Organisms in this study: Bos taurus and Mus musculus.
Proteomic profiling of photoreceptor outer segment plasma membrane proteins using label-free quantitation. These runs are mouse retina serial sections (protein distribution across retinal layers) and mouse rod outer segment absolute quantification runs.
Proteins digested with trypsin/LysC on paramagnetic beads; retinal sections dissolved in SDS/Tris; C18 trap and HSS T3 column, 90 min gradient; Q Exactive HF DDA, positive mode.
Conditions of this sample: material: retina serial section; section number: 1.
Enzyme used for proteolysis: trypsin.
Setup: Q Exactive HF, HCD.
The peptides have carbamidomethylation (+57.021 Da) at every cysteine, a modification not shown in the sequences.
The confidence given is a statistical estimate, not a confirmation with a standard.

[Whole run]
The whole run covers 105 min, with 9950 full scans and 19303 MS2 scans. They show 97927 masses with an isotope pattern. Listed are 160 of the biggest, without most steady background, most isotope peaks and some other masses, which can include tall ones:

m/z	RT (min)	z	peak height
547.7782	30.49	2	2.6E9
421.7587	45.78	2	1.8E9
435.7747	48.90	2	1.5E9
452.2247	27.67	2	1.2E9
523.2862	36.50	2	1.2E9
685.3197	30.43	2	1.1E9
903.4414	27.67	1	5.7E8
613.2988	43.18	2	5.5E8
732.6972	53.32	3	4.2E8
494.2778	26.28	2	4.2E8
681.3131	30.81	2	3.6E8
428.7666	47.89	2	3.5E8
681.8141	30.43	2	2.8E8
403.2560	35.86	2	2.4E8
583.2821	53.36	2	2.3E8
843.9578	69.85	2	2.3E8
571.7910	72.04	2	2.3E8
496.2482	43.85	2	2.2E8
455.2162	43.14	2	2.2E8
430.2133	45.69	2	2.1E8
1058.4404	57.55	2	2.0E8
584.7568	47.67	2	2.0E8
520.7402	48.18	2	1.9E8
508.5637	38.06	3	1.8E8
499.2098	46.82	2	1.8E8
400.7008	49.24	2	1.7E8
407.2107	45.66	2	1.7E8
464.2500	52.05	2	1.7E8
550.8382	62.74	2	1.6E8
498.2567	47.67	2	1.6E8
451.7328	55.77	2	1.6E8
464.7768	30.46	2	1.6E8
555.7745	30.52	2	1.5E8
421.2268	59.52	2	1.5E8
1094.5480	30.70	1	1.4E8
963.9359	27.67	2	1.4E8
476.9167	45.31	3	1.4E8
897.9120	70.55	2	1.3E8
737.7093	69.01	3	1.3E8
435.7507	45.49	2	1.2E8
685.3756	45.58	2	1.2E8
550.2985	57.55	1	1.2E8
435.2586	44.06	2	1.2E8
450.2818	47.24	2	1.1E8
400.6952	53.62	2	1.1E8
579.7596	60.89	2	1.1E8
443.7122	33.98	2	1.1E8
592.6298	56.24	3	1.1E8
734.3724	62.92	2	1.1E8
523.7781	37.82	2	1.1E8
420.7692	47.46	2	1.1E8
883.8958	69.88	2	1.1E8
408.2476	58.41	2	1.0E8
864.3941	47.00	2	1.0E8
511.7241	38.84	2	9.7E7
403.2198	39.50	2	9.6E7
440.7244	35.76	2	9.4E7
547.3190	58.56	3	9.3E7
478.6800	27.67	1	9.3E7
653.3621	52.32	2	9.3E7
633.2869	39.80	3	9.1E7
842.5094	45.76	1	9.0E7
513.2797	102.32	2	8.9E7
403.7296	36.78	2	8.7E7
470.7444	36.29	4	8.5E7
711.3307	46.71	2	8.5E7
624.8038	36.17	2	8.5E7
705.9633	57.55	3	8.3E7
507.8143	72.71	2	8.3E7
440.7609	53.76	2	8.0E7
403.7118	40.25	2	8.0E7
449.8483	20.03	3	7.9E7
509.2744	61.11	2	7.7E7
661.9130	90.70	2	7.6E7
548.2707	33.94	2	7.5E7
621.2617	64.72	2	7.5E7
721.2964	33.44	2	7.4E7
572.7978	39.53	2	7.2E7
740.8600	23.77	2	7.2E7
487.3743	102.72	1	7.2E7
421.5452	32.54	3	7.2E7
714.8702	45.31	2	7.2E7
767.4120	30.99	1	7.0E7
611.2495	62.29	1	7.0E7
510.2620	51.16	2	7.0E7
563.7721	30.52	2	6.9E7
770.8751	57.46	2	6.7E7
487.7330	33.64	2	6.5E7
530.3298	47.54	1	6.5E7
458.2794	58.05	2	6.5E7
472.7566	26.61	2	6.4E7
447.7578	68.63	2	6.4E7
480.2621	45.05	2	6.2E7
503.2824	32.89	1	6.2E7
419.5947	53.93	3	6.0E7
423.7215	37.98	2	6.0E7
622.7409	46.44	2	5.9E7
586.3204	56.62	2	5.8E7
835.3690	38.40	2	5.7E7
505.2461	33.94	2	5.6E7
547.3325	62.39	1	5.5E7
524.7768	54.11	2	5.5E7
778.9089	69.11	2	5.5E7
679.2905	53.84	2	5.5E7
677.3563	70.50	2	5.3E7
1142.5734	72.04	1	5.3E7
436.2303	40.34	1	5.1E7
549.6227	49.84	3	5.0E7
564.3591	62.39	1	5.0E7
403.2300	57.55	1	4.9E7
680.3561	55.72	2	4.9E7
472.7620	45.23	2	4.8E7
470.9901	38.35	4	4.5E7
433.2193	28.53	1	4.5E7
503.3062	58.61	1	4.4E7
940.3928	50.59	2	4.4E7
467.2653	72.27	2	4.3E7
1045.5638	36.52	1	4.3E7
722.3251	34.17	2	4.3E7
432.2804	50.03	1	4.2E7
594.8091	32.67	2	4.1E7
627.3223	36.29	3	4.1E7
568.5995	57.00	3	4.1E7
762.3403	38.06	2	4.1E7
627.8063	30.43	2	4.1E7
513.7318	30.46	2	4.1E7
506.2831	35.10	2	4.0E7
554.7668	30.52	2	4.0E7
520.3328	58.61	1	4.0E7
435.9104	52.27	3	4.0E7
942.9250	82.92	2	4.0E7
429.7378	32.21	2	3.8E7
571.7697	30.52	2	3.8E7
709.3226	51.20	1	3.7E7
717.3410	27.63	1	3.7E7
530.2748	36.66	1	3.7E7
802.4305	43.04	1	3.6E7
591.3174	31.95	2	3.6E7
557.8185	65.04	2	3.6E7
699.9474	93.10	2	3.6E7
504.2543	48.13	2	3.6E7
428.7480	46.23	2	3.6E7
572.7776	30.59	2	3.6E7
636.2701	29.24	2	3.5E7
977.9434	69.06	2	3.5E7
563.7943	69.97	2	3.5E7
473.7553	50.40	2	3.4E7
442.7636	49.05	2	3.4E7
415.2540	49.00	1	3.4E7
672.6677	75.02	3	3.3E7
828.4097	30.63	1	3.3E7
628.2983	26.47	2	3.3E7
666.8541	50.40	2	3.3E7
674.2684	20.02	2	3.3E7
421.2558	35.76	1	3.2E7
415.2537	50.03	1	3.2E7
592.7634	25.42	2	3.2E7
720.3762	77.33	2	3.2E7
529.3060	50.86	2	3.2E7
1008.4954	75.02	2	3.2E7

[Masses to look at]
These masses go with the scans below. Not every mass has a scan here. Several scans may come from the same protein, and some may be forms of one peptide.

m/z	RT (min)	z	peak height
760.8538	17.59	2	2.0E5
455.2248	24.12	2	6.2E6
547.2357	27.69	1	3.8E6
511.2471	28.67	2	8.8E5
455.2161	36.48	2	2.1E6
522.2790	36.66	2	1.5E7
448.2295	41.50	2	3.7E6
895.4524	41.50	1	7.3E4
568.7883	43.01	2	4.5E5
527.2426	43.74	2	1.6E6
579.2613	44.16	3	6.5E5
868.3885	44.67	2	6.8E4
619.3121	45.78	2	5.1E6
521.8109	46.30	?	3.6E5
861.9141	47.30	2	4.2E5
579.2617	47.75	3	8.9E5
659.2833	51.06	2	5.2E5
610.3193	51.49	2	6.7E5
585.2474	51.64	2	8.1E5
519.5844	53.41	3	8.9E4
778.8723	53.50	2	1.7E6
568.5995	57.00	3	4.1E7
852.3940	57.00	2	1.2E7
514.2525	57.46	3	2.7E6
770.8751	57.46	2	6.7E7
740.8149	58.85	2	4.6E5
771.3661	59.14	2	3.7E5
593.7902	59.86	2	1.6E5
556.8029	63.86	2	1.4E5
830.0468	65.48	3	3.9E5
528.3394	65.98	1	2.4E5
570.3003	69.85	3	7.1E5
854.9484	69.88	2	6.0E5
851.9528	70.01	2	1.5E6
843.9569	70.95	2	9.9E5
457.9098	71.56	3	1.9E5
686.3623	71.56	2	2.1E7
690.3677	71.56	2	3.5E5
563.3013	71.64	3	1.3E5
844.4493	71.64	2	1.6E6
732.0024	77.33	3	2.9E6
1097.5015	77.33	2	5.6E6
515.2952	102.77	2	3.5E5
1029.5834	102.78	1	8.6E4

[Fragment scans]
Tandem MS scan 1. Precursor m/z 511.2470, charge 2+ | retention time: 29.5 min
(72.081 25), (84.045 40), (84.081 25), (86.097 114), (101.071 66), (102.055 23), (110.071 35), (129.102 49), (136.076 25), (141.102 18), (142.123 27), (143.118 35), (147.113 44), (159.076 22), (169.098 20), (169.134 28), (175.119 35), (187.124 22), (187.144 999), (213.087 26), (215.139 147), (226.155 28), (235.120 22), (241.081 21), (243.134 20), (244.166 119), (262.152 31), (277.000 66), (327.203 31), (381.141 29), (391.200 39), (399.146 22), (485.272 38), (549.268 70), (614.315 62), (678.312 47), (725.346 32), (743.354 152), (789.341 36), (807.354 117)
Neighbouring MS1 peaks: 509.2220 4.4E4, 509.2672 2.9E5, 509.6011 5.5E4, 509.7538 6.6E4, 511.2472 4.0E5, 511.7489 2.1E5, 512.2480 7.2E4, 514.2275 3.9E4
Top hit: TIEEGTM[+15.9949]PK (prob. 0.99)
Fragment annotation:
147.113 → y1
244.166 → y2
391.200 → y3
549.268 → y5
678.312 → y6
807.354 → y7
215.139 → b2
129.102 → y1-H2O
226.155 → y2-H2O
327.203 → y3-CH4SO
485.272 → y5-CH4SO
614.315 → y6-CH4SO
743.354 → y7-CH4SO
789.341 → y7-H2O
187.144 → a2
159.076 → int(GT)
243.134 → int(IE)
84.045 → E-H2O immonium
84.081 → K-NH3 immonium
86.097 → L/I immonium
102.055 → E immonium

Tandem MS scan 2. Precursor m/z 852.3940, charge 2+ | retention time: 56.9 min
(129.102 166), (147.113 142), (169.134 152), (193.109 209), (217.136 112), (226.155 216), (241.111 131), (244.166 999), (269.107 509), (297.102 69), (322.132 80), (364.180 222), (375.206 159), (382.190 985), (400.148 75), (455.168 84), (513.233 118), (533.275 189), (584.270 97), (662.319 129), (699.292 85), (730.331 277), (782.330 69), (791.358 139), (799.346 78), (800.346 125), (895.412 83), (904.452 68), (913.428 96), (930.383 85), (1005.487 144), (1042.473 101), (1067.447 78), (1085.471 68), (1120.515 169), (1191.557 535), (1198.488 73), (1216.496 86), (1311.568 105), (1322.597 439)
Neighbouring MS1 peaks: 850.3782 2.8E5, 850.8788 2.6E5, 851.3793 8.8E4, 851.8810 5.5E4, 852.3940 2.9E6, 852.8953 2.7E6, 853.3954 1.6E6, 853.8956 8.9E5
Top hit: LMHMADTIEEGTMPK (prob. 0.99)
Fragment annotation:
147.113 → y1
244.166 → y2
375.206 → y3
533.275 → y5
662.319 → y6
791.358 → y7
904.452 → y8
1005.487 → y9
1120.515 → y10
1191.557 → y11
1322.597 → y12
730.331 → y13²⁺
382.190 → b3
513.233 → b4
584.270 → b5
699.292 → b6
800.346 → b7
913.428 → b8
1042.473 → b9
129.102 → y1-H2O
226.155 → y2-H2O
364.180 → b3-H2O
782.330 → b7-H2O
895.412 → b8-H2O
1311.568 → b12-H2O
217.136 → a2
241.111 → int(MH-CO)
269.107 → int(MH)
400.148 → int(MHM)
455.168 → int(HMAD)

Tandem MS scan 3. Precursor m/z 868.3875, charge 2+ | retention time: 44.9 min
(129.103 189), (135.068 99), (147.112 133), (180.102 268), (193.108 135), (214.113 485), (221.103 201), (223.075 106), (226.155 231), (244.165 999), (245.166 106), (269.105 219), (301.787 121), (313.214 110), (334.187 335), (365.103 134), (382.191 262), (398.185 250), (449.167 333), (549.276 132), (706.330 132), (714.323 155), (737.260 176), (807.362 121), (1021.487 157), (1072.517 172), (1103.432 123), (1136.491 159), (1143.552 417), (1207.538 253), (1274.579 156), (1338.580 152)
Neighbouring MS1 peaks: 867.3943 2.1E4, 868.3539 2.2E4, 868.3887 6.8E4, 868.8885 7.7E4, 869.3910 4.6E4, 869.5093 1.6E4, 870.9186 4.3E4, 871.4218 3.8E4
Relative to scan 1, the neutral mass is about 714.28 Da heavier. Shared peaks include that scan's y1, y2, y5 and y7.
Top hit: LM[+15.9949]HMADTIEEGTM[+15.9949]PK (prob. 0.85) or LMHM[+15.9949]ADTIEEGTM[+15.9949]PK (prob. 0.15)
Same sequence; the site is what is uncertain.
Fragment annotation for the leading candidate:
147.112 → y1
244.165 → y2
549.276 → y5
807.362 → y7
1021.487 → y9
1136.491 → y10
1207.538 → y11
1338.580 → y12
398.185 → b3
129.103 → y1-H2O
226.155 → y2-H2O
1072.517 → y10-CH4SO
1143.552 → y11-CH4SO
334.187 → b3-CH4SO

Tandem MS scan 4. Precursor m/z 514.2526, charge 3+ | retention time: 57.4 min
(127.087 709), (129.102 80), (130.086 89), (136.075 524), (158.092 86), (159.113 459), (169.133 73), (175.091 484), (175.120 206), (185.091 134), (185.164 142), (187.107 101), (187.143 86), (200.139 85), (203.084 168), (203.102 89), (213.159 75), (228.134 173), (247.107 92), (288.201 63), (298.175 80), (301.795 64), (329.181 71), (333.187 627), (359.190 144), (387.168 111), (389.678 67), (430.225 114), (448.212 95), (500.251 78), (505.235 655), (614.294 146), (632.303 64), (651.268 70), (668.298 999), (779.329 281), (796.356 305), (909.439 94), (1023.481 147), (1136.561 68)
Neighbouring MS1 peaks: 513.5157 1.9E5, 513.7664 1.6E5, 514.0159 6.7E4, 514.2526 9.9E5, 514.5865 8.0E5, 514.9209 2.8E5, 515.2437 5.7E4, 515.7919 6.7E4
Top hit: AMTTLNIQYGDSAR (prob. 0.99)
Fragment annotation:
175.120 → y1
333.187 → y3
448.212 → y4
505.235 → y5
668.298 → y6
796.356 → y7
909.439 → y8
1023.481 → y9
1136.561 → y10
203.084 → b2
632.303 → b6
158.092 → y1-NH3
651.268 → y6-NH3
779.329 → y7-NH3
389.678 → y7-H2O²⁺
387.168 → b4-H2O
500.251 → b5-H2O
614.294 → b6-H2O
175.091 → a2
185.091 → int(TT-H2O)
200.139 → int(LN-CO)
203.102 → int(TT)
228.134 → int(LN)
329.181 → int(TLN)
430.225 → int(TTLN)
136.075 → Y immonium

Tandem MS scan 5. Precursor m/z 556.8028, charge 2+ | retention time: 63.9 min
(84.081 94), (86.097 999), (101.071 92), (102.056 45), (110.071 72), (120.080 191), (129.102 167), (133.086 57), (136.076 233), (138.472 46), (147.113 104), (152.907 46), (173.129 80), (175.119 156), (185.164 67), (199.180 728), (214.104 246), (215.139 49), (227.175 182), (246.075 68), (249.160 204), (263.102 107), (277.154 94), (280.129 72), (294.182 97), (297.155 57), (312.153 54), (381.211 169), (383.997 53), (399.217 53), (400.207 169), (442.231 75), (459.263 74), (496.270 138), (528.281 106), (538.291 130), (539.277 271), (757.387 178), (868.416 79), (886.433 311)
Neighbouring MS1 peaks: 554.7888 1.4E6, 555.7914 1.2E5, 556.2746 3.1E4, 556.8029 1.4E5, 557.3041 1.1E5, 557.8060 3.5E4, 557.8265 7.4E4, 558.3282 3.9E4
Top hit: IIETQFSFK (prob. 0.99)
Fragment annotation:
147.113 → y1
294.182 → y2
381.211 → y3
528.281 → y4
757.387 → y6
886.433 → y7
227.175 → b2
129.102 → y1-H2O
277.154 → y2-NH3
868.416 → y7-H2O
199.180 → a2
84.081 → K-NH3 immonium
86.097 → L/I immonium
101.071 → Q immonium
102.056 → E immonium
120.080 → F immonium

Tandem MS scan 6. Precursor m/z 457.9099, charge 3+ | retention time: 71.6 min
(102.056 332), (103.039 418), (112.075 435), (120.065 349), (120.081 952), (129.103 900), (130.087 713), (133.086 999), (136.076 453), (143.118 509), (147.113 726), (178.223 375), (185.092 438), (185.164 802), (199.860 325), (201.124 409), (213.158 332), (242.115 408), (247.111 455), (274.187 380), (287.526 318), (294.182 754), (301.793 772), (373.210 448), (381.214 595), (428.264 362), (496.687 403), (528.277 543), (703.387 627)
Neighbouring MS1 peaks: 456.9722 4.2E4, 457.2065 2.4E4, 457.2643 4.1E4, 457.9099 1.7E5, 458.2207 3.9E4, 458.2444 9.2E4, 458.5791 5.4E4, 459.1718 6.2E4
Compared with scan 5, the neutral mass is about 259.12 Da heavier. Recurring here: scan 5's y1, y2, y3 and y4.
Top hit: TTGIIETQFSFK (prob. 0.90)
Fragment annotation:
147.113 → y1
294.182 → y2
381.214 → y3
528.277 → y4
373.210 → b4
129.103 → y1-H2O
130.087 → y1-NH3
185.092 → b2-H2O
242.115 → b3-H2O
102.056 → E immonium
120.081 → F immonium

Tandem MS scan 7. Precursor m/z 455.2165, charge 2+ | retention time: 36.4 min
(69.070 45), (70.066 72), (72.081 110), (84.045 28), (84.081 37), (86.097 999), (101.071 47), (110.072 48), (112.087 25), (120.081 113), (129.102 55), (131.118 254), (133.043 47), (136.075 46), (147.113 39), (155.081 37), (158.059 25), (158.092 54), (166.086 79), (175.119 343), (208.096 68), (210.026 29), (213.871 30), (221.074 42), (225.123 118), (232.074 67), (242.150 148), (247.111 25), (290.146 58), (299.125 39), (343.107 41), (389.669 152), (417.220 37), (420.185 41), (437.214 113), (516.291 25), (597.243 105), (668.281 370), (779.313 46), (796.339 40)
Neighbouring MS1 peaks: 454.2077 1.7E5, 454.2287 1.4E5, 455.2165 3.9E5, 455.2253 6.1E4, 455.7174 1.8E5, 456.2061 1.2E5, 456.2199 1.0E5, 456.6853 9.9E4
Top hit: IQACFDR (prob. 0.99)
Fragment annotation:
175.119 → y1
290.146 → y2
437.214 → y3
597.243 → y4
299.125 → y4²⁺
668.281 → y5
796.339 → y6
242.150 → b2
158.092 → y1-NH3
420.185 → y3-NH3
779.313 → y6-NH3
389.669 → y6-H2O²⁺
225.123 → b2-NH3
232.074 → int(AC)
84.045 → Q-NH3 immonium
86.097 → L/I immonium
101.071 → Q immonium
112.087 → R-NH3 immonium
120.081 → F immonium
133.043 → C(cam) immonium

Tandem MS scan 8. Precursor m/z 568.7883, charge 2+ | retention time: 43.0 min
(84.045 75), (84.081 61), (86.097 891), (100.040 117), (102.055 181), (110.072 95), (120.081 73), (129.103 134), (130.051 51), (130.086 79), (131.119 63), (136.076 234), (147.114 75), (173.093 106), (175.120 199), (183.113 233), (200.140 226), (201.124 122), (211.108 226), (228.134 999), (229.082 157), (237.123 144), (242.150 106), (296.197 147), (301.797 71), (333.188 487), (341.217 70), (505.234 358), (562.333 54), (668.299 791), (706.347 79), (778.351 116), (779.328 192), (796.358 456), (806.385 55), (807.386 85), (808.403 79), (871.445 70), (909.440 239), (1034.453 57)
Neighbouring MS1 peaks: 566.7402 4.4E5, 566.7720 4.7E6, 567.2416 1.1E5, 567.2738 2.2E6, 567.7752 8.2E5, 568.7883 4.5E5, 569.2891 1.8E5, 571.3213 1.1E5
Compared with scan 4, this peptide measures about 404.17 Da lighter. The peaks in common include scan 4's y1, y3, y5, y6, y7 and y8. Shifted by that mass: that scan's b6 to 228.134 (b2 here).
Top hit: LNIQYGDSAR (prob. 0.99)
Fragment annotation:
175.120 → y1
333.188 → y3
505.234 → y5
668.299 → y6
796.358 → y7
909.440 → y8
228.134 → b2
341.217 → b3
778.351 → y7-H2O
779.328 → y7-NH3
211.108 → b2-NH3
200.140 → a2
242.150 → int(IQ)
84.045 → Q-NH3 immonium
86.097 → L/I immonium
136.076 → Y immonium

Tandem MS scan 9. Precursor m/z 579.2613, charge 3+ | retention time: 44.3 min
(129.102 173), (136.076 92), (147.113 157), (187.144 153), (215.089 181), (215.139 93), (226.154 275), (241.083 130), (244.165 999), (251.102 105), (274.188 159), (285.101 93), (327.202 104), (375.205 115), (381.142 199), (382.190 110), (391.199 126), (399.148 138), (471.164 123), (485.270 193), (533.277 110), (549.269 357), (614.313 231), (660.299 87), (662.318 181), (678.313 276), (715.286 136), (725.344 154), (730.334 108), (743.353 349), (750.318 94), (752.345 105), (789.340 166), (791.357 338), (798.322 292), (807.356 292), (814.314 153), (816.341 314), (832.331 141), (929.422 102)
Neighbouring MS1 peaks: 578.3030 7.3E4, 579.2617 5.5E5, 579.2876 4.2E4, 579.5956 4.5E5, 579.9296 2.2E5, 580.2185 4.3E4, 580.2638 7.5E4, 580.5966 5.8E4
Same neutral mass as scan 3, at another charge. A modification may sit on another residue here, which would move the fragments between the two sites. Shared peaks include that scan's y1, y2, y5 and y7.
Top hit: LMHM[+15.9949]ADTIEEGTM[+15.9949]PK (prob. 0.95)
Fragment annotation:
147.113 → y1
244.165 → y2
391.199 → y3
549.269 → y5
678.313 → y6
807.356 → y7
382.190 → b3
715.286 → b6
816.341 → b7
929.422 → b8
129.102 → y1-H2O
226.154 → y2-H2O
327.202 → y3-CH4SO
485.270 → y5-CH4SO
614.313 → y6-CH4SO
660.299 → y6-H2O
743.353 → y7-CH4SO
789.340 → y7-H2O
752.345 → b7-CH4SO
798.322 → b7-H2O
187.144 → int(TI-CO)
215.139 → int(TI)
285.101 → int(HM[+15.9949])
471.164 → int(HM[+15.9949]AD)

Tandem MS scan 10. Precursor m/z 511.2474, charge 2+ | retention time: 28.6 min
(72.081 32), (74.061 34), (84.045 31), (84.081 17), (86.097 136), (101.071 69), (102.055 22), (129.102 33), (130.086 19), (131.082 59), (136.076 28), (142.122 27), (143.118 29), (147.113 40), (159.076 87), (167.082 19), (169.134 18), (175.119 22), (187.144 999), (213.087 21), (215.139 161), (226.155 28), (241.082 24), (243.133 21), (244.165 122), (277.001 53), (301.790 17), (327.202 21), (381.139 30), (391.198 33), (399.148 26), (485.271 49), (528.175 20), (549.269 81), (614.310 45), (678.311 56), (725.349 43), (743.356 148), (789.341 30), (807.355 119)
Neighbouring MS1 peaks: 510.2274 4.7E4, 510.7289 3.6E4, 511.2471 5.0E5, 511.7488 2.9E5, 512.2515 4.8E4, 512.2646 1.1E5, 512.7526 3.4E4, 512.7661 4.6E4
Same precursor as scan 1. The peaks in common include that scan's b2, y1, y2, y3, y5, y6 and y7.
Top hit: TIEEGTM[+15.9949]PK (prob. 0.99)
Fragment annotation:
147.113 → y1
244.165 → y2
391.198 → y3
549.269 → y5
678.311 → y6
807.355 → y7
215.139 → b2
129.102 → y1-H2O
130.086 → y1-NH3
226.155 → y2-H2O
327.202 → y3-CH4SO
485.271 → y5-CH4SO
614.310 → y6-CH4SO
743.356 → y7-CH4SO
789.341 → y7-H2O
74.061 → a1
187.144 → a2
131.082 → int(GT-CO)
159.076 → int(GT)
243.133 → int(IE)
84.045 → E-H2O immonium
84.081 → K-NH3 immonium
86.097 → L/I immonium
102.055 → E immonium

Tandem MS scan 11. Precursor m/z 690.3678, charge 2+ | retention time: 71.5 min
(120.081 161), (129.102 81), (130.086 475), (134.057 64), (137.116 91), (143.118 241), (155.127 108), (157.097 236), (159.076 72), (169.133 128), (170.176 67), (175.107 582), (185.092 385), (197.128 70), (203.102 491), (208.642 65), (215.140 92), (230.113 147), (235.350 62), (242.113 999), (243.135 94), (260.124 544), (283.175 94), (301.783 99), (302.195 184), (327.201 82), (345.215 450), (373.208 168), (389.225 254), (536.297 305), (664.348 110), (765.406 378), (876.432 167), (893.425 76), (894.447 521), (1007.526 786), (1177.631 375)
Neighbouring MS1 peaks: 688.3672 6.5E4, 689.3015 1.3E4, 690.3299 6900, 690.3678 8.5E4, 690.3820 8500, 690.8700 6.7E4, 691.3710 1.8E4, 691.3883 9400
Against scan 6, the neutral mass is about 8.01 Da heavier. Shared peaks include that scan's b4. Shifted by that mass: that scan's y1 to 155.127, y2 to 302.195, y3 to 389.225, y4 to 536.297.
Top hit: TTGIIETQFSFK[+8.0142] (prob. 0.99)
Fragment annotation:
155.127 → y1
302.195 → y2
389.225 → y3
536.297 → y4
664.348 → y5
765.406 → y6
894.447 → y7
1007.526 → y8
1177.631 → y10
203.102 → b2
260.124 → b3
373.208 → b4
137.116 → y1-H2O
876.432 → y7-H2O
185.092 → b2-H2O
242.113 → b3-H2O
175.107 → a2
345.215 → a4
159.076 → int(TG)
215.140 → int(IE-CO)
230.113 → int(TQ)
243.135 → int(IE)
120.081 → F immonium

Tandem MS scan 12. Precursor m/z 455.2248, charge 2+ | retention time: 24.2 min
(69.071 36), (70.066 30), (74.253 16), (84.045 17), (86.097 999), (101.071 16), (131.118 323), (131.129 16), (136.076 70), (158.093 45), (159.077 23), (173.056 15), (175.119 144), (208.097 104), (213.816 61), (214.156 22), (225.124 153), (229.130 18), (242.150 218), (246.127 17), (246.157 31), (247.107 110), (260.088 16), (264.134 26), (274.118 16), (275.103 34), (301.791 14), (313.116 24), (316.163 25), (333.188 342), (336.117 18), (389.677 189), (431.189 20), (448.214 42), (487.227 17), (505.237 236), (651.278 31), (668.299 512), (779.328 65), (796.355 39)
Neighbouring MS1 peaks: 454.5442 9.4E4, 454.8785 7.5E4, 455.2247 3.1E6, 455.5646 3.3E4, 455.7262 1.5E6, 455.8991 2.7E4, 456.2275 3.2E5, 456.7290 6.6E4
Against scan 8, the neutral mass is about 227.13 Da lighter. Recurring here: scan 8's y1, y3, y5, y6 and y7.
Top hit: IQYGDSAR (prob. 0.99)
Fragment annotation:
175.119 → y1
246.157 → y2
333.188 → y3
448.214 → y4
505.237 → y5
668.299 → y6
796.355 → y7
242.150 → b2
158.093 → y1-NH3
229.130 → y2-NH3
316.163 → y3-NH3
431.189 → y4-NH3
487.227 → y5-H2O
651.278 → y6-NH3
779.328 → y7-NH3
389.677 → y7-H2O²⁺
225.124 → b2-NH3
214.156 → a2
159.077 → int(SA)
173.056 → int(GD)
260.088 → int(GDS)
336.117 → int(YGD)
84.045 → Q-NH3 immonium
86.097 → L/I immonium
101.071 → Q immonium
136.076 → Y immonium

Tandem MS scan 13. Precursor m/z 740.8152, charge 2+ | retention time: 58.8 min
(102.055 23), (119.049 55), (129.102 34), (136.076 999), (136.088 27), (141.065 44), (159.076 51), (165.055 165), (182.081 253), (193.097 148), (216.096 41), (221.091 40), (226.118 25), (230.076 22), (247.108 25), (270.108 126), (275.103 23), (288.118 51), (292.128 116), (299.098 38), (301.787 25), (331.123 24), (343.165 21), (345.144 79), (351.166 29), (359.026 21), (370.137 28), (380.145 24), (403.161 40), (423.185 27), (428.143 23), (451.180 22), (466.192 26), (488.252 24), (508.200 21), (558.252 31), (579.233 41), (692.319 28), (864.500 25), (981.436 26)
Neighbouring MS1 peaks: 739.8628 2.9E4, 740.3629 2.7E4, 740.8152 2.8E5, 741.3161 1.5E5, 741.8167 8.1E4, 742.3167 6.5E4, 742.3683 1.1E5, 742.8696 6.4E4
Top hit: ASEYQLNDSAGYY (prob. 0.99)
Fragment annotation:
182.081 → y1
345.144 → y2
159.076 → b2
288.118 → b3
451.180 → b4
579.233 → b5
692.319 → b6
141.065 → b2-H2O
270.108 → b3-H2O
423.185 → a4
193.097 → int(GY-CO)
216.096 → int(SAG)
221.091 → int(GY)
230.076 → int(ND)
292.128 → int(YQ)
331.123 → int(DSAG)
380.145 → int(SEY)
508.200 → int(SEYQ)
102.055 → E immonium
136.076 → Y immonium

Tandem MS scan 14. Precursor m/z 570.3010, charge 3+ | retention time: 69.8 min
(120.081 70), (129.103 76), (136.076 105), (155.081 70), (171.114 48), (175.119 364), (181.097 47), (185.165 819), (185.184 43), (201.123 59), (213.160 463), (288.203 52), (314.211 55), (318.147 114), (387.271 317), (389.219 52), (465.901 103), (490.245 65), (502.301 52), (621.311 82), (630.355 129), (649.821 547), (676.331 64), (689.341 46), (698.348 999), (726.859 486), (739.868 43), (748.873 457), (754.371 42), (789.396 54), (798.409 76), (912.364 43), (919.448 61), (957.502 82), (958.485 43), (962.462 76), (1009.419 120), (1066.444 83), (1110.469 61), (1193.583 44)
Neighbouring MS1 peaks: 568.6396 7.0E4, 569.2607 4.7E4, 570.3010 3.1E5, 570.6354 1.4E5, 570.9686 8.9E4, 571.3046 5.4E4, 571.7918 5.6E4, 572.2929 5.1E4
Top hit: LVTPGYVPTEQDVLR plus a sodium ion in place of a proton (+21.982 Da), site not determined (prob. 0.90)
Fragment annotation:
175.119 → y1
288.203 → y2
387.271 → y3
502.301 → y4
630.355 → y5
490.245 → y8²⁺
621.311 → y10²⁺
649.821 → y11²⁺
698.348 → y12²⁺
465.901 → y12³⁺
748.873 → y13²⁺
798.409 → y14²⁺
213.160 → b2
314.211 → b3
962.462 → y8-NH3
689.341 → y12-H2O²⁺
739.868 → y13-H2O²⁺
789.396 → y14-H2O²⁺
185.165 → a2
155.081 → int(PG)
201.123 → int(VT)
318.147 → int(PGY)
136.076 → Y immonium

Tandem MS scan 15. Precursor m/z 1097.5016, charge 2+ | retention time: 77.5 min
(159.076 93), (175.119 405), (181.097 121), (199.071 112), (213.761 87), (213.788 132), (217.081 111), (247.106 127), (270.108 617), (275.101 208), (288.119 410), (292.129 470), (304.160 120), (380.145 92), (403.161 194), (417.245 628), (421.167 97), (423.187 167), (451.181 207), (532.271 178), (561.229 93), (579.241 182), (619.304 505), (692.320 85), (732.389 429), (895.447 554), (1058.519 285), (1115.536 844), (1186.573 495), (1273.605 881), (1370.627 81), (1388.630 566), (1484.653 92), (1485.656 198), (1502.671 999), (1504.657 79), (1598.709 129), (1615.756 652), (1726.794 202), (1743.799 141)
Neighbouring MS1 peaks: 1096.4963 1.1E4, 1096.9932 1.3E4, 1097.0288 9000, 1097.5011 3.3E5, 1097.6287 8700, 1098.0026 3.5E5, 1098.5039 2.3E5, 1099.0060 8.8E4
Relative to scan 13, this peptide measures about 713.37 Da heavier. Recurring here: scan 13's b2, b3, b4, b5 and b6. Moved by the same mass: that scan's y1 to 895.447 (y7 here), y2 to 1058.519 (y8 here).
Top hit: ASEYQLNDSAGYYLSDLER (prob. 0.99)
Fragment annotation:
175.119 → y1
304.160 → y2
417.245 → y3
532.271 → y4
619.304 → y5
732.389 → y6
895.447 → y7
1058.519 → y8
1115.536 → y9
1186.573 → y10
1273.605 → y11
1388.630 → y12
1502.671 → y13
1615.756 → y14
1743.799 → y15
159.076 → b2
288.119 → b3
451.181 → b4
579.241 → b5
692.320 → b6
1370.627 → y12-H2O
1484.653 → y13-H2O
1485.656 → y13-NH3
1726.794 → y15-NH3
270.108 → b3-H2O
561.229 → b5-H2O
423.187 → a4
199.071 → int(SE-H2O)
217.081 → int(SE)
292.129 → int(YQ)
380.145 → int(SEY)
403.161 → int(EYQ-H2O)
421.167 → int(EYQ)

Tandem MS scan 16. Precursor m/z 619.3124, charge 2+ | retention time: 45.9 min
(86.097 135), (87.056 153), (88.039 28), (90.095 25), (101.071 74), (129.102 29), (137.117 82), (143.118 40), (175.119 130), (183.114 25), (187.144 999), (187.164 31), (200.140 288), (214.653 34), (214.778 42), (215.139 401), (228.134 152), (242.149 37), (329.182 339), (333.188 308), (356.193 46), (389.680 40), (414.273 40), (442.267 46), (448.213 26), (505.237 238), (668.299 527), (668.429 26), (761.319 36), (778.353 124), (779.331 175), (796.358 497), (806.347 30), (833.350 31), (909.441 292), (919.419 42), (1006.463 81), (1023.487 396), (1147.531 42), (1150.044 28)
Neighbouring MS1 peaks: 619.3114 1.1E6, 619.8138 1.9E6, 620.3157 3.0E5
Against scan 8, the neutral mass is about 101.05 Da heavier. Shared peaks include scan 8's y1, y3, y5, y6, y7 and y8. Shifted by that mass: that scan's b2 to 329.182 (b3 here), b3 to 442.267 (b4 here).
Top hit: TLNIQYGDSAR (prob. 0.99)
Fragment annotation:
175.119 → y1
333.188 → y3
448.213 → y4
505.237 → y5
668.299 → y6
796.358 → y7
909.441 → y8
1023.487 → y9
215.139 → b2
329.182 → b3
442.267 → b4
778.353 → y7-H2O
779.331 → y7-NH3
389.680 → y7-H2O²⁺
1006.463 → y9-NH3
187.144 → a2
414.273 → a4
200.140 → int(LN-CO)
228.134 → int(LN)
242.149 → int(IQ)
356.193 → int(NIQ)
86.097 → L/I immonium
87.056 → N immonium
88.039 → D immonium
101.071 → Q immonium

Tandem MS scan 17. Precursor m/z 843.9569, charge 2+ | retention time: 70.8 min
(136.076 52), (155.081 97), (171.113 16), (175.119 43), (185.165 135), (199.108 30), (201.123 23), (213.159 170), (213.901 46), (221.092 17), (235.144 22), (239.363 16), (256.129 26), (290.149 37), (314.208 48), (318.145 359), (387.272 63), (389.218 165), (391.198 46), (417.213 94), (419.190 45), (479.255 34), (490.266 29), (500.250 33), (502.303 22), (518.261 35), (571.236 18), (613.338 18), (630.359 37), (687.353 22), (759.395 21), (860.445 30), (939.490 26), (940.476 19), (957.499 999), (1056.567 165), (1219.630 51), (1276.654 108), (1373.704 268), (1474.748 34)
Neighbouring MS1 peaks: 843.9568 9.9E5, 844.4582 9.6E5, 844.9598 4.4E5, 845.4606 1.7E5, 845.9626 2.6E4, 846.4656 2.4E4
Compared with scan 14, this peptide measures about 21.98 Da lighter. Shared peaks include scan 14's b2, b3, y1, y3, y4 and y5. Moved by the same mass, divided by the ion's charge: that scan's y8²⁺ to 479.255, y12²⁺ to 687.353.
Top hit: LVTPGYVPTEQDVLR (prob. 0.99)
Fragment annotation:
175.119 → y1
387.272 → y3
502.303 → y4
630.359 → y5
759.395 → y6
860.445 → y7
957.499 → y8
479.255 → y8²⁺
1056.567 → y9
1219.630 → y10
1276.654 → y11
1373.704 → y12
687.353 → y12²⁺
1474.748 → y13
213.159 → b2
314.208 → b3
939.490 → y8-H2O
940.476 → y8-NH3
613.338 → b6-H2O
185.165 → a2
155.081 → int(PG)
171.113 → int(TP-CO)
199.108 → int(TP)
201.123 → int(VT)
221.092 → int(GY)
256.129 → int(TPG)
318.145 → int(PGY)
417.213 → int(PGYV)
419.190 → int(TPGY)
571.236 → int(PTEQD)
136.076 → Y immonium

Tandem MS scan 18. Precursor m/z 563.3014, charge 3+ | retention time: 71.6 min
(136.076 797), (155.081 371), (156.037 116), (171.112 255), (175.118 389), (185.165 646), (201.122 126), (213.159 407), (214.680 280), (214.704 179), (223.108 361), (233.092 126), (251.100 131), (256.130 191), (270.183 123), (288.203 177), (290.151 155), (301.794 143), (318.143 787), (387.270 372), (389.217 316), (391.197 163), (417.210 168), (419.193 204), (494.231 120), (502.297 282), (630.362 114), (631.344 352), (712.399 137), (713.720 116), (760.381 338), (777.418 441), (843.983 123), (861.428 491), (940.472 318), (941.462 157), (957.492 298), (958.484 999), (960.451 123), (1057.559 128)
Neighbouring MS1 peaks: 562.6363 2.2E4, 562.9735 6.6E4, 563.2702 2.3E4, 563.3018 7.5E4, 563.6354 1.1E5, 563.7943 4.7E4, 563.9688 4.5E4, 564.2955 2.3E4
Compared with scan 17, the neutral mass is about 0.98 Da heavier. Shared peaks include that scan's b2, y1, y3 and y4. Moved by the same mass: scan 17's y6 to 760.381, y7 to 861.428, y8 to 958.484.
Top hit: LVTPGYVPTEQ[+0.9840]DVLR (prob. 0.90)
Fragment annotation:
175.118 → y1
288.203 → y2
387.270 → y3
502.297 → y4
760.381 → y6
861.428 → y7
958.484 → y8
213.159 → b2
631.344 → b6
1057.559 → b10
940.472 → y8-H2O
941.462 → y8-NH3
712.399 → b7-H2O
185.165 → a2
155.081 → int(PG)
201.122 → int(VT)
256.130 → int(TPG)
318.143 → int(PGY)
417.210 → int(PGYV)
419.193 → int(TPGY)
136.076 → Y immonium

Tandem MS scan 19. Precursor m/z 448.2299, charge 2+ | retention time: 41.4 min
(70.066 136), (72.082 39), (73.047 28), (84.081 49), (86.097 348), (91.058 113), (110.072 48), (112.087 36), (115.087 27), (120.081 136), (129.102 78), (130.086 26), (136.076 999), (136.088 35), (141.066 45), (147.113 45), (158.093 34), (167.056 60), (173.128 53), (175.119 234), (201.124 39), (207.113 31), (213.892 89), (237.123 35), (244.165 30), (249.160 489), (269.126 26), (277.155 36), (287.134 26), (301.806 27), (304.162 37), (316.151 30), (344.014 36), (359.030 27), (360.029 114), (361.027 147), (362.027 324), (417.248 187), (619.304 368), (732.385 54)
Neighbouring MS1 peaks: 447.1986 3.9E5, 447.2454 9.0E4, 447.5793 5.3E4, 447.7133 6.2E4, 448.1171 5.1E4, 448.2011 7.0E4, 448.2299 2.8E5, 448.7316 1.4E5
Against scan 15, this peptide measures about 1298.54 Da lighter. Recurring here: that scan's y1, y2, y3, y5 and y6.
Top hit: YLSDLER (prob. 0.98)
Fragment annotation:
175.119 → y1
304.162 → y2
417.248 → y3
619.304 → y5
732.385 → y6
277.155 → b2
158.093 → y1-NH3
287.134 → y2-NH3
249.160 → a2
173.128 → int(LS-CO)
201.124 → int(LS)
316.151 → int(LSD)
86.097 → L/I immonium
112.087 → R-NH3 immonium
136.076 → Y immonium

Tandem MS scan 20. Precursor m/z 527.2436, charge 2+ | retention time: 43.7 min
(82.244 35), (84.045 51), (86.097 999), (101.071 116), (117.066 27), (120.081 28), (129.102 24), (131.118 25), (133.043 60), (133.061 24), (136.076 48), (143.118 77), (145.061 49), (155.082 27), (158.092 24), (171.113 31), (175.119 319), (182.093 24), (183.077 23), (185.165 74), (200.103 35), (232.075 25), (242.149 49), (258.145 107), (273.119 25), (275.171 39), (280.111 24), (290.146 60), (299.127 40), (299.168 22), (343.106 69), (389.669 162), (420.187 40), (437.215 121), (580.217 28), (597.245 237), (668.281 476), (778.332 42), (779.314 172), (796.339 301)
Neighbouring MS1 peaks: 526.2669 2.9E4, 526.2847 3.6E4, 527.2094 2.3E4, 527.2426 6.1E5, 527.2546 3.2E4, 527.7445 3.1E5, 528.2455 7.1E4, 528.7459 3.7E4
Relative to scan 7, the neutral mass is about 144.05 Da heavier. The peaks in common include that scan's y1, y2, y3, y4, y4²⁺, y5 and y6.
Top hit: SGIQACFDR (prob. 0.99)
Fragment annotation:
175.119 → y1
290.146 → y2
437.215 → y3
597.245 → y4
299.127 → y4²⁺
668.281 → y5
796.339 → y6
145.061 → b2
258.145 → b3
158.092 → y1-NH3
273.119 → y2-NH3
420.187 → y3-NH3
580.217 → y4-NH3
778.332 → y6-H2O
779.314 → y6-NH3
389.669 → y6-H2O²⁺
117.066 → a2
143.118 → int(GI-CO)
171.113 → int(GI)
200.103 → int(QA)
232.075 → int(AC)
242.149 → int(IQ)
84.045 → Q-NH3 immonium
86.097 → L/I immonium
101.071 → Q immonium
120.081 → F immonium
133.043 → C(cam) immonium

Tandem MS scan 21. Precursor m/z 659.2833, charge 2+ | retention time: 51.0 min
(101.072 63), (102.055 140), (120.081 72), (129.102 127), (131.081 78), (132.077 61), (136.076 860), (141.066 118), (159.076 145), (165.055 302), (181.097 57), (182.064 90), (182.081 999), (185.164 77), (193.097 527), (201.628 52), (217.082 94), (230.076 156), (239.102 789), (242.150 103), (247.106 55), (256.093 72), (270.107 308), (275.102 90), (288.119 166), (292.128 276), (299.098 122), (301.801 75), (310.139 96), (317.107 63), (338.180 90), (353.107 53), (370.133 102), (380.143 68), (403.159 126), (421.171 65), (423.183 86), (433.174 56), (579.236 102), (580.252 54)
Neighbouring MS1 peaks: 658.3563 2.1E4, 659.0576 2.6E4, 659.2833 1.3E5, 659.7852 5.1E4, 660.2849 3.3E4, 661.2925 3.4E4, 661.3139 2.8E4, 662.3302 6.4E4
Compared with scan 13, this peptide measures about 163.06 Da lighter. Recurring here: scan 13's b2, b3, b5 and y1.
Top hit: ASEYQLNDSAGY (prob. 0.99)
Fragment annotation:
182.081 → y1
239.102 → y2
310.139 → y3
159.076 → b2
288.119 → b3
579.236 → b5
292.128 → y3-H2O
141.066 → b2-H2O
270.107 → b3-H2O
433.174 → b4-H2O
131.081 → a2
217.082 → int(SE)
230.076 → int(ND)
242.150 → int(QL)
299.098 → int(NDS-H2O)
317.107 → int(NDS)
380.143 → int(SEY)
403.159 → int(EYQ-H2O)
421.171 → int(EYQ)
101.072 → Q immonium
102.055 → E immonium
136.076 → Y immonium

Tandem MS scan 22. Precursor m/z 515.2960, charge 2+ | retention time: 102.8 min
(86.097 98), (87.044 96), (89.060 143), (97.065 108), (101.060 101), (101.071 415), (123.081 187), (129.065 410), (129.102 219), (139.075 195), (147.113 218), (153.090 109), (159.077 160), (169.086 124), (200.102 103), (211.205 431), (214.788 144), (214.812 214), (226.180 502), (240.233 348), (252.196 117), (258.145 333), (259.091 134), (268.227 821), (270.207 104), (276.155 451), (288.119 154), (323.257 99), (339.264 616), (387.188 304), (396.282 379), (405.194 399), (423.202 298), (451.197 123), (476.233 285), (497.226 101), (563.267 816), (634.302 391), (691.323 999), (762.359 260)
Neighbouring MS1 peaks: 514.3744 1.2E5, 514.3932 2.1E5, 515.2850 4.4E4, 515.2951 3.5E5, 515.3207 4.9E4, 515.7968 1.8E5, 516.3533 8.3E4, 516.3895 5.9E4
Top hit: [+210.1984]-GAGASAEEK (prob. 0.90)
Fragment annotation:
147.113 → y1
276.155 → y2
405.194 → y3
476.233 → y4
563.267 → y5
634.302 → y6
691.323 → y7
762.359 → y8
268.227 → b1
339.264 → b2
396.282 → b3
129.102 → y1-H2O
258.145 → y2-H2O
387.188 → y3-H2O
240.233 → a1
101.071 → int(AG-CO)
129.065 → int(AG)
159.077 → int(AS)
200.102 → int(AGA)
259.091 → int(EE)
288.119 → int(SAE)

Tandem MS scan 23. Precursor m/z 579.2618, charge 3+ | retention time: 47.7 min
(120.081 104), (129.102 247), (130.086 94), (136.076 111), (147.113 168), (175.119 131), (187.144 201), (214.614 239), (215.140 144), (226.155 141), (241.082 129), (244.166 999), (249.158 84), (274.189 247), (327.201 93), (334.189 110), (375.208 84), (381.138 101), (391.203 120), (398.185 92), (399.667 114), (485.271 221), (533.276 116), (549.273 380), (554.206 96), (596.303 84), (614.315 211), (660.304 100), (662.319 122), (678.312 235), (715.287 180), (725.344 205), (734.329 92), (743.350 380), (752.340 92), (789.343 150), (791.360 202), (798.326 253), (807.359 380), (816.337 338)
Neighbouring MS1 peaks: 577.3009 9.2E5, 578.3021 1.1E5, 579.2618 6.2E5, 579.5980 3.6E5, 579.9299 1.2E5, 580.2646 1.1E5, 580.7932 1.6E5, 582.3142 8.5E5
The same precursor as scan 9, but 3 min later. A modification may sit on another residue here, which would move the fragments between the two sites. Recurring here: that scan's b6, b7, y1, y2, y3, y5, y6 and y7.
Top hit: LM[+15.9949]HMADTIEEGTM[+15.9949]PK (prob. 0.90) or LMHM[+15.9949]ADTIEEGTM[+15.9949]PK (prob. 0.10)
Same sequence; the site is what is uncertain.
Fragment annotation for the leading candidate:
147.113 → y1
244.166 → y2
391.203 → y3
549.273 → y5
678.312 → y6
807.359 → y7
398.185 → b3
715.287 → b6
816.337 → b7
129.102 → y1-H2O
130.086 → y1-NH3
226.155 → y2-H2O
327.201 → y3-CH4SO
485.271 → y5-CH4SO
614.315 → y6-CH4SO
660.304 → y6-H2O
789.343 → y7-H2O
334.189 → b3-CH4SO
752.340 → b7-CH4SO
798.326 → b7-H2O
399.667 → b7-H2O²⁺
187.144 → int(TI-CO)
215.140 → int(TI)

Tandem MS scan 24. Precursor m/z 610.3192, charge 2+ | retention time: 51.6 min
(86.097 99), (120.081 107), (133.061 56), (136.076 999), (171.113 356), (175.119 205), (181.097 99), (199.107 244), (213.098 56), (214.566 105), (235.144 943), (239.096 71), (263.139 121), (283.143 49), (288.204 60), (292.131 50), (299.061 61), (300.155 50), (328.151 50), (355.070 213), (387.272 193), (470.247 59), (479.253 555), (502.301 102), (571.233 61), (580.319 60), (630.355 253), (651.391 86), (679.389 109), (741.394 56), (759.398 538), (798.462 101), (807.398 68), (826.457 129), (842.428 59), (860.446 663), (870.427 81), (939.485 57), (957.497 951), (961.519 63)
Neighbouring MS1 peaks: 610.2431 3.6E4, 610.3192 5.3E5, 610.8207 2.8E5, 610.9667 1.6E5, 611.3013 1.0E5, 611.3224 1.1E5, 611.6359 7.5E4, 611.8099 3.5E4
Against scan 17, the neutral mass is about 467.28 Da lighter. Shared peaks include that scan's y1, y3, y4, y5, y6, y7, y8 and y8²⁺.
Top hit: YVPTEQDVLR (prob. 0.99)
Fragment annotation:
175.119 → y1
288.204 → y2
387.272 → y3
502.301 → y4
630.355 → y5
759.398 → y6
860.446 → y7
957.497 → y8
479.253 → y8²⁺
263.139 → b2
741.394 → y6-H2O
842.428 → y7-H2O
939.485 → y8-H2O
470.247 → y8-H2O²⁺
235.144 → a2
171.113 → int(PT-CO)
181.097 → int(PT-H2O)
199.107 → int(PT)
328.151 → int(PTE)
571.233 → int(PTEQD)
86.097 → L/I immonium
136.076 → Y immonium

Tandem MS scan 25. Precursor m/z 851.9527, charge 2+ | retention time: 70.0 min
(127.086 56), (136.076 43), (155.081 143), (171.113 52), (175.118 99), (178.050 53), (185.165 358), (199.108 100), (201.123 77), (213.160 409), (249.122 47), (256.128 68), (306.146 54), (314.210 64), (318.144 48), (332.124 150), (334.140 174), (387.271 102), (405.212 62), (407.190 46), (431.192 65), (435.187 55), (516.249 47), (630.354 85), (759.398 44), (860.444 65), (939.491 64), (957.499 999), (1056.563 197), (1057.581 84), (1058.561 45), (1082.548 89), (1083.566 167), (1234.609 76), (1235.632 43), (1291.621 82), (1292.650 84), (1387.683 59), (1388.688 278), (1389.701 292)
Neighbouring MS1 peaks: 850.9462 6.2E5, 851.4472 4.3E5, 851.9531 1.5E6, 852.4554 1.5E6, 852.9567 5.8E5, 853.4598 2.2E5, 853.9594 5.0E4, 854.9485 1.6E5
Top hit: no peptide assigned

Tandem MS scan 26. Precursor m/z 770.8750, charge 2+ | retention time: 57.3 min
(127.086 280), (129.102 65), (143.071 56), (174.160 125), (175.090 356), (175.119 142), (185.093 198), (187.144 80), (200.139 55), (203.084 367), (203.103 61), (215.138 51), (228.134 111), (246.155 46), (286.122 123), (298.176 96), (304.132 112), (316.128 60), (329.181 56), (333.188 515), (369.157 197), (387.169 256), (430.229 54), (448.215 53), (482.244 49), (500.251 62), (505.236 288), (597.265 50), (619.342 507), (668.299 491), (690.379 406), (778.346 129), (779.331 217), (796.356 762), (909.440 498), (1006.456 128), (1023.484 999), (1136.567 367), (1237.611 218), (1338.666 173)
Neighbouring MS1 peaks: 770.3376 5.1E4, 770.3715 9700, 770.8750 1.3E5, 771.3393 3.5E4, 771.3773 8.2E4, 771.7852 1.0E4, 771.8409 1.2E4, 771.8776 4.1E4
Same neutral mass as scan 4, at another charge and at about the same time. The peaks in common include that scan's y3, y4, y5, y6, y7, y8, y9 and y10.
Top hit: AMTTLNIQYGDSAR (prob. 0.99)
Fragment annotation:
175.119 → y1
246.155 → y2
333.188 → y3
448.215 → y4
505.236 → y5
668.299 → y6
796.356 → y7
909.440 → y8
1023.484 → y9
1136.567 → y10
1237.611 → y11
1338.666 → y12
203.084 → b2
304.132 → b3
778.346 → y7-H2O
779.331 → y7-NH3
1006.456 → y9-NH3
286.122 → b3-H2O
387.169 → b4-H2O
500.251 → b5-H2O
175.090 → a2
185.093 → int(TT-H2O)
187.144 → int(TL-CO)
200.139 → int(LN-CO)
203.103 → int(TT)
215.138 → int(TL)
228.134 → int(LN)
329.181 → int(TLN)
430.229 → int(TTLN)

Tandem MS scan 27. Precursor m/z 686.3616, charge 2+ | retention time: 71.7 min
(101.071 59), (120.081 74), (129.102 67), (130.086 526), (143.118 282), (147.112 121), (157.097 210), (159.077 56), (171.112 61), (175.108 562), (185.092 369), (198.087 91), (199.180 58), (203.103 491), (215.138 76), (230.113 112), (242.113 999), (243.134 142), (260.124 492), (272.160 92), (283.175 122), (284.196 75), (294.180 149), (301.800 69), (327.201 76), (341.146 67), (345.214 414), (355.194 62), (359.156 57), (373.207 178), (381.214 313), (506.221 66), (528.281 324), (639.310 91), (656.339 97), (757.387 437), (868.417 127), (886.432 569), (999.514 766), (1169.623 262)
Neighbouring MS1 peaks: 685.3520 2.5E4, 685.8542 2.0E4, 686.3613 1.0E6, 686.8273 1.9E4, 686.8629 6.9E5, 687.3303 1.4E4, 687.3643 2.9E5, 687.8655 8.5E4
The same neutral mass as scan 6, at another charge and at about the same time. The peaks in common include scan 6's b4, y1, y2, y3 and y4.
Top hit: TTGIIETQFSFK (prob. 0.99)
Fragment annotation:
147.112 → y1
294.180 → y2
381.214 → y3
528.281 → y4
656.339 → y5
757.387 → y6
886.432 → y7
999.514 → y8
1169.623 → y10
203.103 → b2
260.124 → b3
373.207 → b4
129.102 → y1-H2O
130.086 → y1-NH3
639.310 → y5-NH3
868.417 → y7-H2O
185.092 → b2-H2O
242.113 → b3-H2O
355.194 → b4-H2O
175.108 → a2
345.214 → a4
143.118 → int(GI-CO)
159.077 → int(TG)
171.112 → int(GI)
215.138 → int(IE-CO)
230.113 → int(TQ)
243.134 → int(IE)
272.160 → int(TGI)
284.196 → int(GII)
341.146 → int(ETQ-H2O)
359.156 → int(ETQ)
506.221 → int(ETQF)
101.071 → Q immonium
120.081 → F immonium

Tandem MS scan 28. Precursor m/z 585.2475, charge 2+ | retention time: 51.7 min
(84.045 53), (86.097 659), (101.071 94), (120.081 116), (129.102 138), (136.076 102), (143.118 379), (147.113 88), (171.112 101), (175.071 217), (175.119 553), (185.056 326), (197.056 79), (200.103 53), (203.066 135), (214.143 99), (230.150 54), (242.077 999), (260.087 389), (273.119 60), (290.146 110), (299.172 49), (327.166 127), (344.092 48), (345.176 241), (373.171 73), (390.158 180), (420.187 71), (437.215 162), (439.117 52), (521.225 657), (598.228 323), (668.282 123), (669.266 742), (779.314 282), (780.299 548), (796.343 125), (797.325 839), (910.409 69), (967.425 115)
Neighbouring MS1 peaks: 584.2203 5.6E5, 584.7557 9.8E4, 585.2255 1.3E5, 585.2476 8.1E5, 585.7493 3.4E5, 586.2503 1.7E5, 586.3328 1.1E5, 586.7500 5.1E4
Against scan 20, this peptide measures about 116.01 Da heavier. Shared peaks include scan 20's y1, y2, y3 and y5.
Top hit: DSGIQ[+0.9840]ACFDR (prob. 0.65)
Fragment annotation:
175.119 → y1
290.146 → y2
437.215 → y3
668.282 → y5
797.325 → y6
910.409 → y7
967.425 → y8
203.066 → b2
260.087 → b3
373.171 → b4
273.119 → y2-NH3
420.187 → y3-NH3
779.314 → y6-H2O
780.299 → y6-NH3
390.158 → y6-H2O²⁺
185.056 → b2-H2O
242.077 → b3-H2O
175.071 → a2
345.176 → a4
143.118 → int(GI-CO)
171.112 → int(GI)
86.097 → L/I immonium
120.081 → F immonium

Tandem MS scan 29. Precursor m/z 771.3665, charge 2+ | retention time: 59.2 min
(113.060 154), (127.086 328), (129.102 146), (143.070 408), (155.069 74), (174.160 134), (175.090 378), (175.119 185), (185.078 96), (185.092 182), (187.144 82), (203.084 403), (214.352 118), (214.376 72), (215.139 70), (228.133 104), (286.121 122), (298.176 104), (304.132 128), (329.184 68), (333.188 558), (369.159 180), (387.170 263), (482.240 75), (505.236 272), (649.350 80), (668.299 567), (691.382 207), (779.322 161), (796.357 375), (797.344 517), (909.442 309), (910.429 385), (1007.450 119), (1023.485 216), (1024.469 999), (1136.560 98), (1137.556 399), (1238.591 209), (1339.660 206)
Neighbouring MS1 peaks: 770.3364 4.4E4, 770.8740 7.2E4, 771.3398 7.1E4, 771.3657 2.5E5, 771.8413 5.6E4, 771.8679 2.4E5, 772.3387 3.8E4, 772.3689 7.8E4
Against scan 4, the neutral mass is about 0.98 Da heavier. Shared peaks include that scan's b2, y1, y3, y5, y6, y7 and y8. Shifted by that mass: that scan's y9 to 1024.469, y10 to 1137.556.
Top hit: AMTTLN[+0.9840]IQYGDSAR (prob. 0.55) or AMTTLNIQ[+0.9840]YGDSAR (prob. 0.40)
Same sequence; the site is what is uncertain.
Fragment annotation for the leading candidate:
175.119 → y1
333.188 → y3
505.236 → y5
668.299 → y6
796.357 → y7
909.442 → y8
1024.469 → y9
1137.556 → y10
1238.591 → y11
203.084 → b2
304.132 → b3
1007.450 → y9-NH3
286.121 → b3-H2O
387.170 → b4-H2O
175.090 → a2
187.144 → int(TL-CO)
215.139 → int(TL)

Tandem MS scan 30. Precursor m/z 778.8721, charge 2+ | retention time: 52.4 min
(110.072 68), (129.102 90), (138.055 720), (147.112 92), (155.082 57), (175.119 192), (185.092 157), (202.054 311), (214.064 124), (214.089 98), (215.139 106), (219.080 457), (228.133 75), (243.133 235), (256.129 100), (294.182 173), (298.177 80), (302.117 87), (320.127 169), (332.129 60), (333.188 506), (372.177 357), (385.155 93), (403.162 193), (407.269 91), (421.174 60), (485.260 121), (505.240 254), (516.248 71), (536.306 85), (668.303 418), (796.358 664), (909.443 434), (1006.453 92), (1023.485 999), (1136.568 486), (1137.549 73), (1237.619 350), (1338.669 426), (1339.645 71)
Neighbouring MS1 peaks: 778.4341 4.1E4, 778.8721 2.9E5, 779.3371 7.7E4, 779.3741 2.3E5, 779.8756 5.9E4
Against scan 4, the neutral mass is about 15.99 Da heavier. Shared peaks include that scan's y1, y3, y5, y6, y7, y8, y9 and y10. Shifted by that mass: scan 4's b2 to 219.080.
Top hit: AM[+15.9949]TTLNIQYGDSAR (prob. 0.99)
Fragment annotation:
175.119 → y1
333.188 → y3
505.240 → y5
668.303 → y6
796.358 → y7
909.443 → y8
1023.485 → y9
1136.568 → y10
1237.619 → y11
1338.669 → y12
219.080 → b2
320.127 → b3
421.174 → b4
1006.453 → y9-NH3
155.082 → b2-CH4SO
256.129 → b3-CH4SO
302.117 → b3-H2O
403.162 → b4-H2O
516.248 → b5-H2O
215.139 → int(TL)
228.133 → int(LN)

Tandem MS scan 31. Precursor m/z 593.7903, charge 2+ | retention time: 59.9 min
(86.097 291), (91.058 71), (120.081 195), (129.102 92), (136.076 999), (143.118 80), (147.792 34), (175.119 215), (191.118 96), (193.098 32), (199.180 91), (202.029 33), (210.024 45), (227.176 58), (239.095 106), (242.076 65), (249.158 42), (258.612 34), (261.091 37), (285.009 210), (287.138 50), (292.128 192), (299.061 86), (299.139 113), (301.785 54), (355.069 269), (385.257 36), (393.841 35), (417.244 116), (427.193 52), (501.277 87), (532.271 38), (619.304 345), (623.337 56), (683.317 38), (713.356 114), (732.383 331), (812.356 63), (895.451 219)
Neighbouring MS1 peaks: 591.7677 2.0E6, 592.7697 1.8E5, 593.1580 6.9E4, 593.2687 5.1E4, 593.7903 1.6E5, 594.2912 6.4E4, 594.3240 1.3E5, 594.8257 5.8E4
Against scan 19, this peptide measures about 291.12 Da heavier. Recurring here: scan 19's y1, y3, y5 and y6.
Top hit: AGYYLSDLER (prob. 0.99)
Fragment annotation:
175.119 → y1
417.244 → y3
532.271 → y4
619.304 → y5
732.383 → y6
895.451 → y7
292.128 → b3
287.138 → y2-NH3
86.097 → L/I immonium
136.076 → Y immonium

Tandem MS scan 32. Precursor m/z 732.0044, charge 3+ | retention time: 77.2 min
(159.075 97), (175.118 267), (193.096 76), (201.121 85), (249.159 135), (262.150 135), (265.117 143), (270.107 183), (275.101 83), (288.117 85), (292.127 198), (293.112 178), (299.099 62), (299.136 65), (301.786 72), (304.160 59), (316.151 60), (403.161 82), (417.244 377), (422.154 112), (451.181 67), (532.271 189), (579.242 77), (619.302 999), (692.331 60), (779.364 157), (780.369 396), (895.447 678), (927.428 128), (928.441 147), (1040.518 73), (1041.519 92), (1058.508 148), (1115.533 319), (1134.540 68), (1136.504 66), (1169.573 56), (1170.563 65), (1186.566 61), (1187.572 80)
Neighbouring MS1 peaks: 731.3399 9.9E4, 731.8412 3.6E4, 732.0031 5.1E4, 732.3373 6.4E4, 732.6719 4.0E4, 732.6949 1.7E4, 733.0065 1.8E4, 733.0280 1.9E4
The same neutral mass as scan 15, in a different charge state and at about the same time. Shared peaks include scan 15's y2, y3, y4, y5, y7, y8, y9 and y10.
Top hit: ASEYQLNDSAGYYLSDLER (prob. 0.99)
Fragment annotation:
175.118 → y1
304.160 → y2
417.244 → y3
532.271 → y4
619.302 → y5
895.447 → y7
1058.508 → y8
1115.533 → y9
1186.566 → y10
159.075 → b2
288.117 → b3
451.181 → b4
579.242 → b5
692.331 → b6
1040.518 → y8-H2O
270.107 → b3-H2O
201.121 → int(LS)
265.117 → int(EY-CO)
275.101 → int(EY-H2O)
292.127 → int(YQ)
293.112 → int(EY)
316.151 → int(LSD)
1041.519 → y8-H2O iso1
1187.572 → y10 iso1

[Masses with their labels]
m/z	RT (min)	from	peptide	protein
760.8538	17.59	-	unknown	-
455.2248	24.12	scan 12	IQYGDSAR	Gnat1
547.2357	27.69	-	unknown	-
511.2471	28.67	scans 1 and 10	TIEEGTM[+15.9949]PK	Gnat1
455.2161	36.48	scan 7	IQACFDR	Gnat1
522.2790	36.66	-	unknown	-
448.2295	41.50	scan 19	YLSDLER	Gnat1 (or a close relative)
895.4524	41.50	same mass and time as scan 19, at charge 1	YLSDLER	Gnat1 (or a close relative)
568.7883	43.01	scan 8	LNIQYGDSAR	Gnat1
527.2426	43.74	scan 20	SGIQACFDR	Gnat1
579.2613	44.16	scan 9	LMHM[+15.9949]ADTIEEGTM[+15.9949]PK	Gnat1
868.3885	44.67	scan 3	LM[+15.9949]HMADTIEEGTM[+15.9949]PK (site uncertain)	Gnat1
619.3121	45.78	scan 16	TLNIQYGDSAR	Gnat1
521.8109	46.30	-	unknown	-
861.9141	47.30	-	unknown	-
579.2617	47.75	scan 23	LM[+15.9949]HMADTIEEGTM[+15.9949]PK (site uncertain)	Gnat1
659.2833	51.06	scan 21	ASEYQLNDSAGY	Gnat1
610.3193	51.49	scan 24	YVPTEQDVLR	Gnat1
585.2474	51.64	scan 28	DSGIQ[+0.9840]ACFDR (uncertain)	Gnat1, if the peptide is right
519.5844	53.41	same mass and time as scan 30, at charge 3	AM[+15.9949]TTLNIQYGDSAR	Gnat1
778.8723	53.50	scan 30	AM[+15.9949]TTLNIQYGDSAR	Gnat1
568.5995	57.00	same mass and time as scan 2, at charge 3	LMHMADTIEEGTMPK	Gnat1
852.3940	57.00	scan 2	LMHMADTIEEGTMPK	Gnat1
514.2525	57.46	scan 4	AMTTLNIQYGDSAR	Gnat1
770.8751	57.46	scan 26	AMTTLNIQYGDSAR	Gnat1
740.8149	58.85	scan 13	ASEYQLNDSAGYY	Gnat1
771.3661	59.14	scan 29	AMTTLN[+0.9840]IQYGDSAR (site uncertain)	Gnat1
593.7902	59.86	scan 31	AGYYLSDLER	Gnat1
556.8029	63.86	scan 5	IIETQFSFK	Gnat1 (or a close relative)
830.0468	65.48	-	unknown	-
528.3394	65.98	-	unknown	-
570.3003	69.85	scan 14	LVTPGYVPTEQDVLR plus a sodium ion in place of a proton (+21.982 Da), site not determined	Gnat1
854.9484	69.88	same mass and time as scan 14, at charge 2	LVTPGYVPTEQDVLR and a sodium ion in place of a proton (+21.982 Da), position not fixed by the fragments	Gnat1
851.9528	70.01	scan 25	unknown	-
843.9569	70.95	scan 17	LVTPGYVPTEQDVLR	Gnat1
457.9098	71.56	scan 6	TTGIIETQFSFK	Gnat1 (or a close relative)
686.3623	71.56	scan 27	TTGIIETQFSFK	Gnat1 (or a close relative)
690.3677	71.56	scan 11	TTGIIETQFSFK[+8.0142]	Gnat1 (or a close relative)
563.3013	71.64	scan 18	LVTPGYVPTEQ[+0.9840]DVLR	Gnat1
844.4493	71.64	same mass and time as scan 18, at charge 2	LVTPGYVPTEQ[+0.9840]DVLR	Gnat1
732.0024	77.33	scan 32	ASEYQLNDSAGYYLSDLER	Gnat1
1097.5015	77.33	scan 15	ASEYQLNDSAGYYLSDLER	Gnat1
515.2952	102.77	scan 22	[+210.1984]-GAGASAEEK	Gnat1
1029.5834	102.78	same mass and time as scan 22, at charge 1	[+210.1984]-GAGASAEEK	Gnat1

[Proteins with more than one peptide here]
- Scans 1, 2, 3, 4, 5, 6, 7, 8, 9, 10, 11, 12, 13, 14, 15, 16, 17, 18, 19, 20, 21, 22, 23, 24, 26, 27, 29, 30, 31 and 32: 18 peptides of Guanine nucleotide-binding protein G(t) subunit alpha-1 (Gnat1, P20612). These scans cover residues 2-10, 83-96, 103-117, 130-172 and 177-188 of its 350 residues. 3 of the peptides could also come from a close relative. Scan 28 may belong here too.